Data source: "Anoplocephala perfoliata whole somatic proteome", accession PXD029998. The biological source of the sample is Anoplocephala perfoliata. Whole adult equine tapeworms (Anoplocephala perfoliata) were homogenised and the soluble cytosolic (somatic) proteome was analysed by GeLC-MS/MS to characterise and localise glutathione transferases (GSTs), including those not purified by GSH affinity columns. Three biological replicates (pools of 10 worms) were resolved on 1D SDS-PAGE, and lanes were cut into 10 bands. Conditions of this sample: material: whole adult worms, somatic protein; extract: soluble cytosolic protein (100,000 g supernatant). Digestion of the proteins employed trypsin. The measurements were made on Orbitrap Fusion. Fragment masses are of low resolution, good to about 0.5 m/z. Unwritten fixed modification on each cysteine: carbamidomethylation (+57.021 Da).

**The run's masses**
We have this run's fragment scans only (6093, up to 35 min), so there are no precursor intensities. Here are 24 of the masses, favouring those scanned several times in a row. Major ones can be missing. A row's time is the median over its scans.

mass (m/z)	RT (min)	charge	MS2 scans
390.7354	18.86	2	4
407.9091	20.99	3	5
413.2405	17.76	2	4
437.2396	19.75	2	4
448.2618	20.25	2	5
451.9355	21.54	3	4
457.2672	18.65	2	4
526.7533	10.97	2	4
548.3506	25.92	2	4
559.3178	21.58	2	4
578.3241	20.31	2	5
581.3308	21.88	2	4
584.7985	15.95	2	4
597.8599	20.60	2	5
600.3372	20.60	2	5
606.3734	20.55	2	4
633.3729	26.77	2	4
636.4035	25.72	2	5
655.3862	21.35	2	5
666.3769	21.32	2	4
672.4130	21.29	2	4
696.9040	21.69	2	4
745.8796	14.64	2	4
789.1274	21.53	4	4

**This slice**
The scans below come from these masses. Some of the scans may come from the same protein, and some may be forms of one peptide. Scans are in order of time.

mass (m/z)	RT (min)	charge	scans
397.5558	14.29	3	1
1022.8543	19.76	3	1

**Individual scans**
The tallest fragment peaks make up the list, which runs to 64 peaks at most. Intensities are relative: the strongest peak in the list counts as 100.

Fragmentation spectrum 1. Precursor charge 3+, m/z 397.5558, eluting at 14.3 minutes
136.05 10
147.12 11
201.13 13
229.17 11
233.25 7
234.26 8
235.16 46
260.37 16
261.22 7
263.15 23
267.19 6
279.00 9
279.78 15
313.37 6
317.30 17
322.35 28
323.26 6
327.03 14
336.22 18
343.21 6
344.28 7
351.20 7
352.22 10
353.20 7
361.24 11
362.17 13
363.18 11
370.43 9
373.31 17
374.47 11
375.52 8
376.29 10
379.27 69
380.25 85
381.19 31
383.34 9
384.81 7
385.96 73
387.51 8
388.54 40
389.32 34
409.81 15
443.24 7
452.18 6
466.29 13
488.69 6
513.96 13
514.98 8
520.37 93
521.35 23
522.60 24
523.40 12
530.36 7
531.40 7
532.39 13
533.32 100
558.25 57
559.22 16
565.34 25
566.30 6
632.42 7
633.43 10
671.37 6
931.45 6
Interpretation: TLNNDIM[Oxidation]LIK (confident, 99%)
Explained peaks:
- 147.12: y(1)+
- 260.37: y(2)+
- 279.78: b(5)++
- 317.30: y(5)++
- 336.22: b(6)++
- 373.31: y(3)+
- 409.81: b(7)++
- 443.24: b(4)+
- 466.29: b(8)++
- 488.69: y(8)++
- 513.96: b(9)-H2O++
- 520.37: y(4)+
- 521.35: y(4)+ isotope
- 558.25: b(5)+
- 559.22: b(5)+ isotope
- 633.43: y(5)+
- 671.37: b(6)+
- 931.45: b(8)+

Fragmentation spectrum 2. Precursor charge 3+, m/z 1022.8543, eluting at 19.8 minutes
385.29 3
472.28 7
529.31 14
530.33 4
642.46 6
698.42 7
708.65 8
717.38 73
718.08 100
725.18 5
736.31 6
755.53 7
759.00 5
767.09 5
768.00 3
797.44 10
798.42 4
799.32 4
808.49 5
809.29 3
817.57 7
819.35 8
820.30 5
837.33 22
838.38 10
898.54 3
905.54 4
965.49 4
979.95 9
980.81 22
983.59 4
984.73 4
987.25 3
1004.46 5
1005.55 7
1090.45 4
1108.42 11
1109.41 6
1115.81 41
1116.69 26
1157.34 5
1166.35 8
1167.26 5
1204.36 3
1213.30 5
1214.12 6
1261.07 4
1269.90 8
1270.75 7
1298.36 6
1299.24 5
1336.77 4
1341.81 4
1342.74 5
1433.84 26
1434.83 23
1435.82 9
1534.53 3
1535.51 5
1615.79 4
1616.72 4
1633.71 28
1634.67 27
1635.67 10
Interpretation: GEIMPNIPQM[Oxidation]SAFWYAVRTAVINAASGR (probable, 90%)
Explained peaks:
- 642.46: b(6)+
- 725.18: y(14)++
- 755.53: b(7)+
- 980.81: b(9)+
- 1108.42: y(20)++
- 1115.81: y(11)+
- 1116.69: y(11)+ isotope
- 1213.30: y(22)++

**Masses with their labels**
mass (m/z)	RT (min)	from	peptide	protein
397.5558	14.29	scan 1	TLNNDIM[Oxidation]LIK	PRSS1 of Bos taurus, a contaminant
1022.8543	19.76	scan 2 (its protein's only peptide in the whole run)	GEIMPNIPQM[Oxidation]SAFWYAVRTAVINAASGR	malE (rests on one peptide)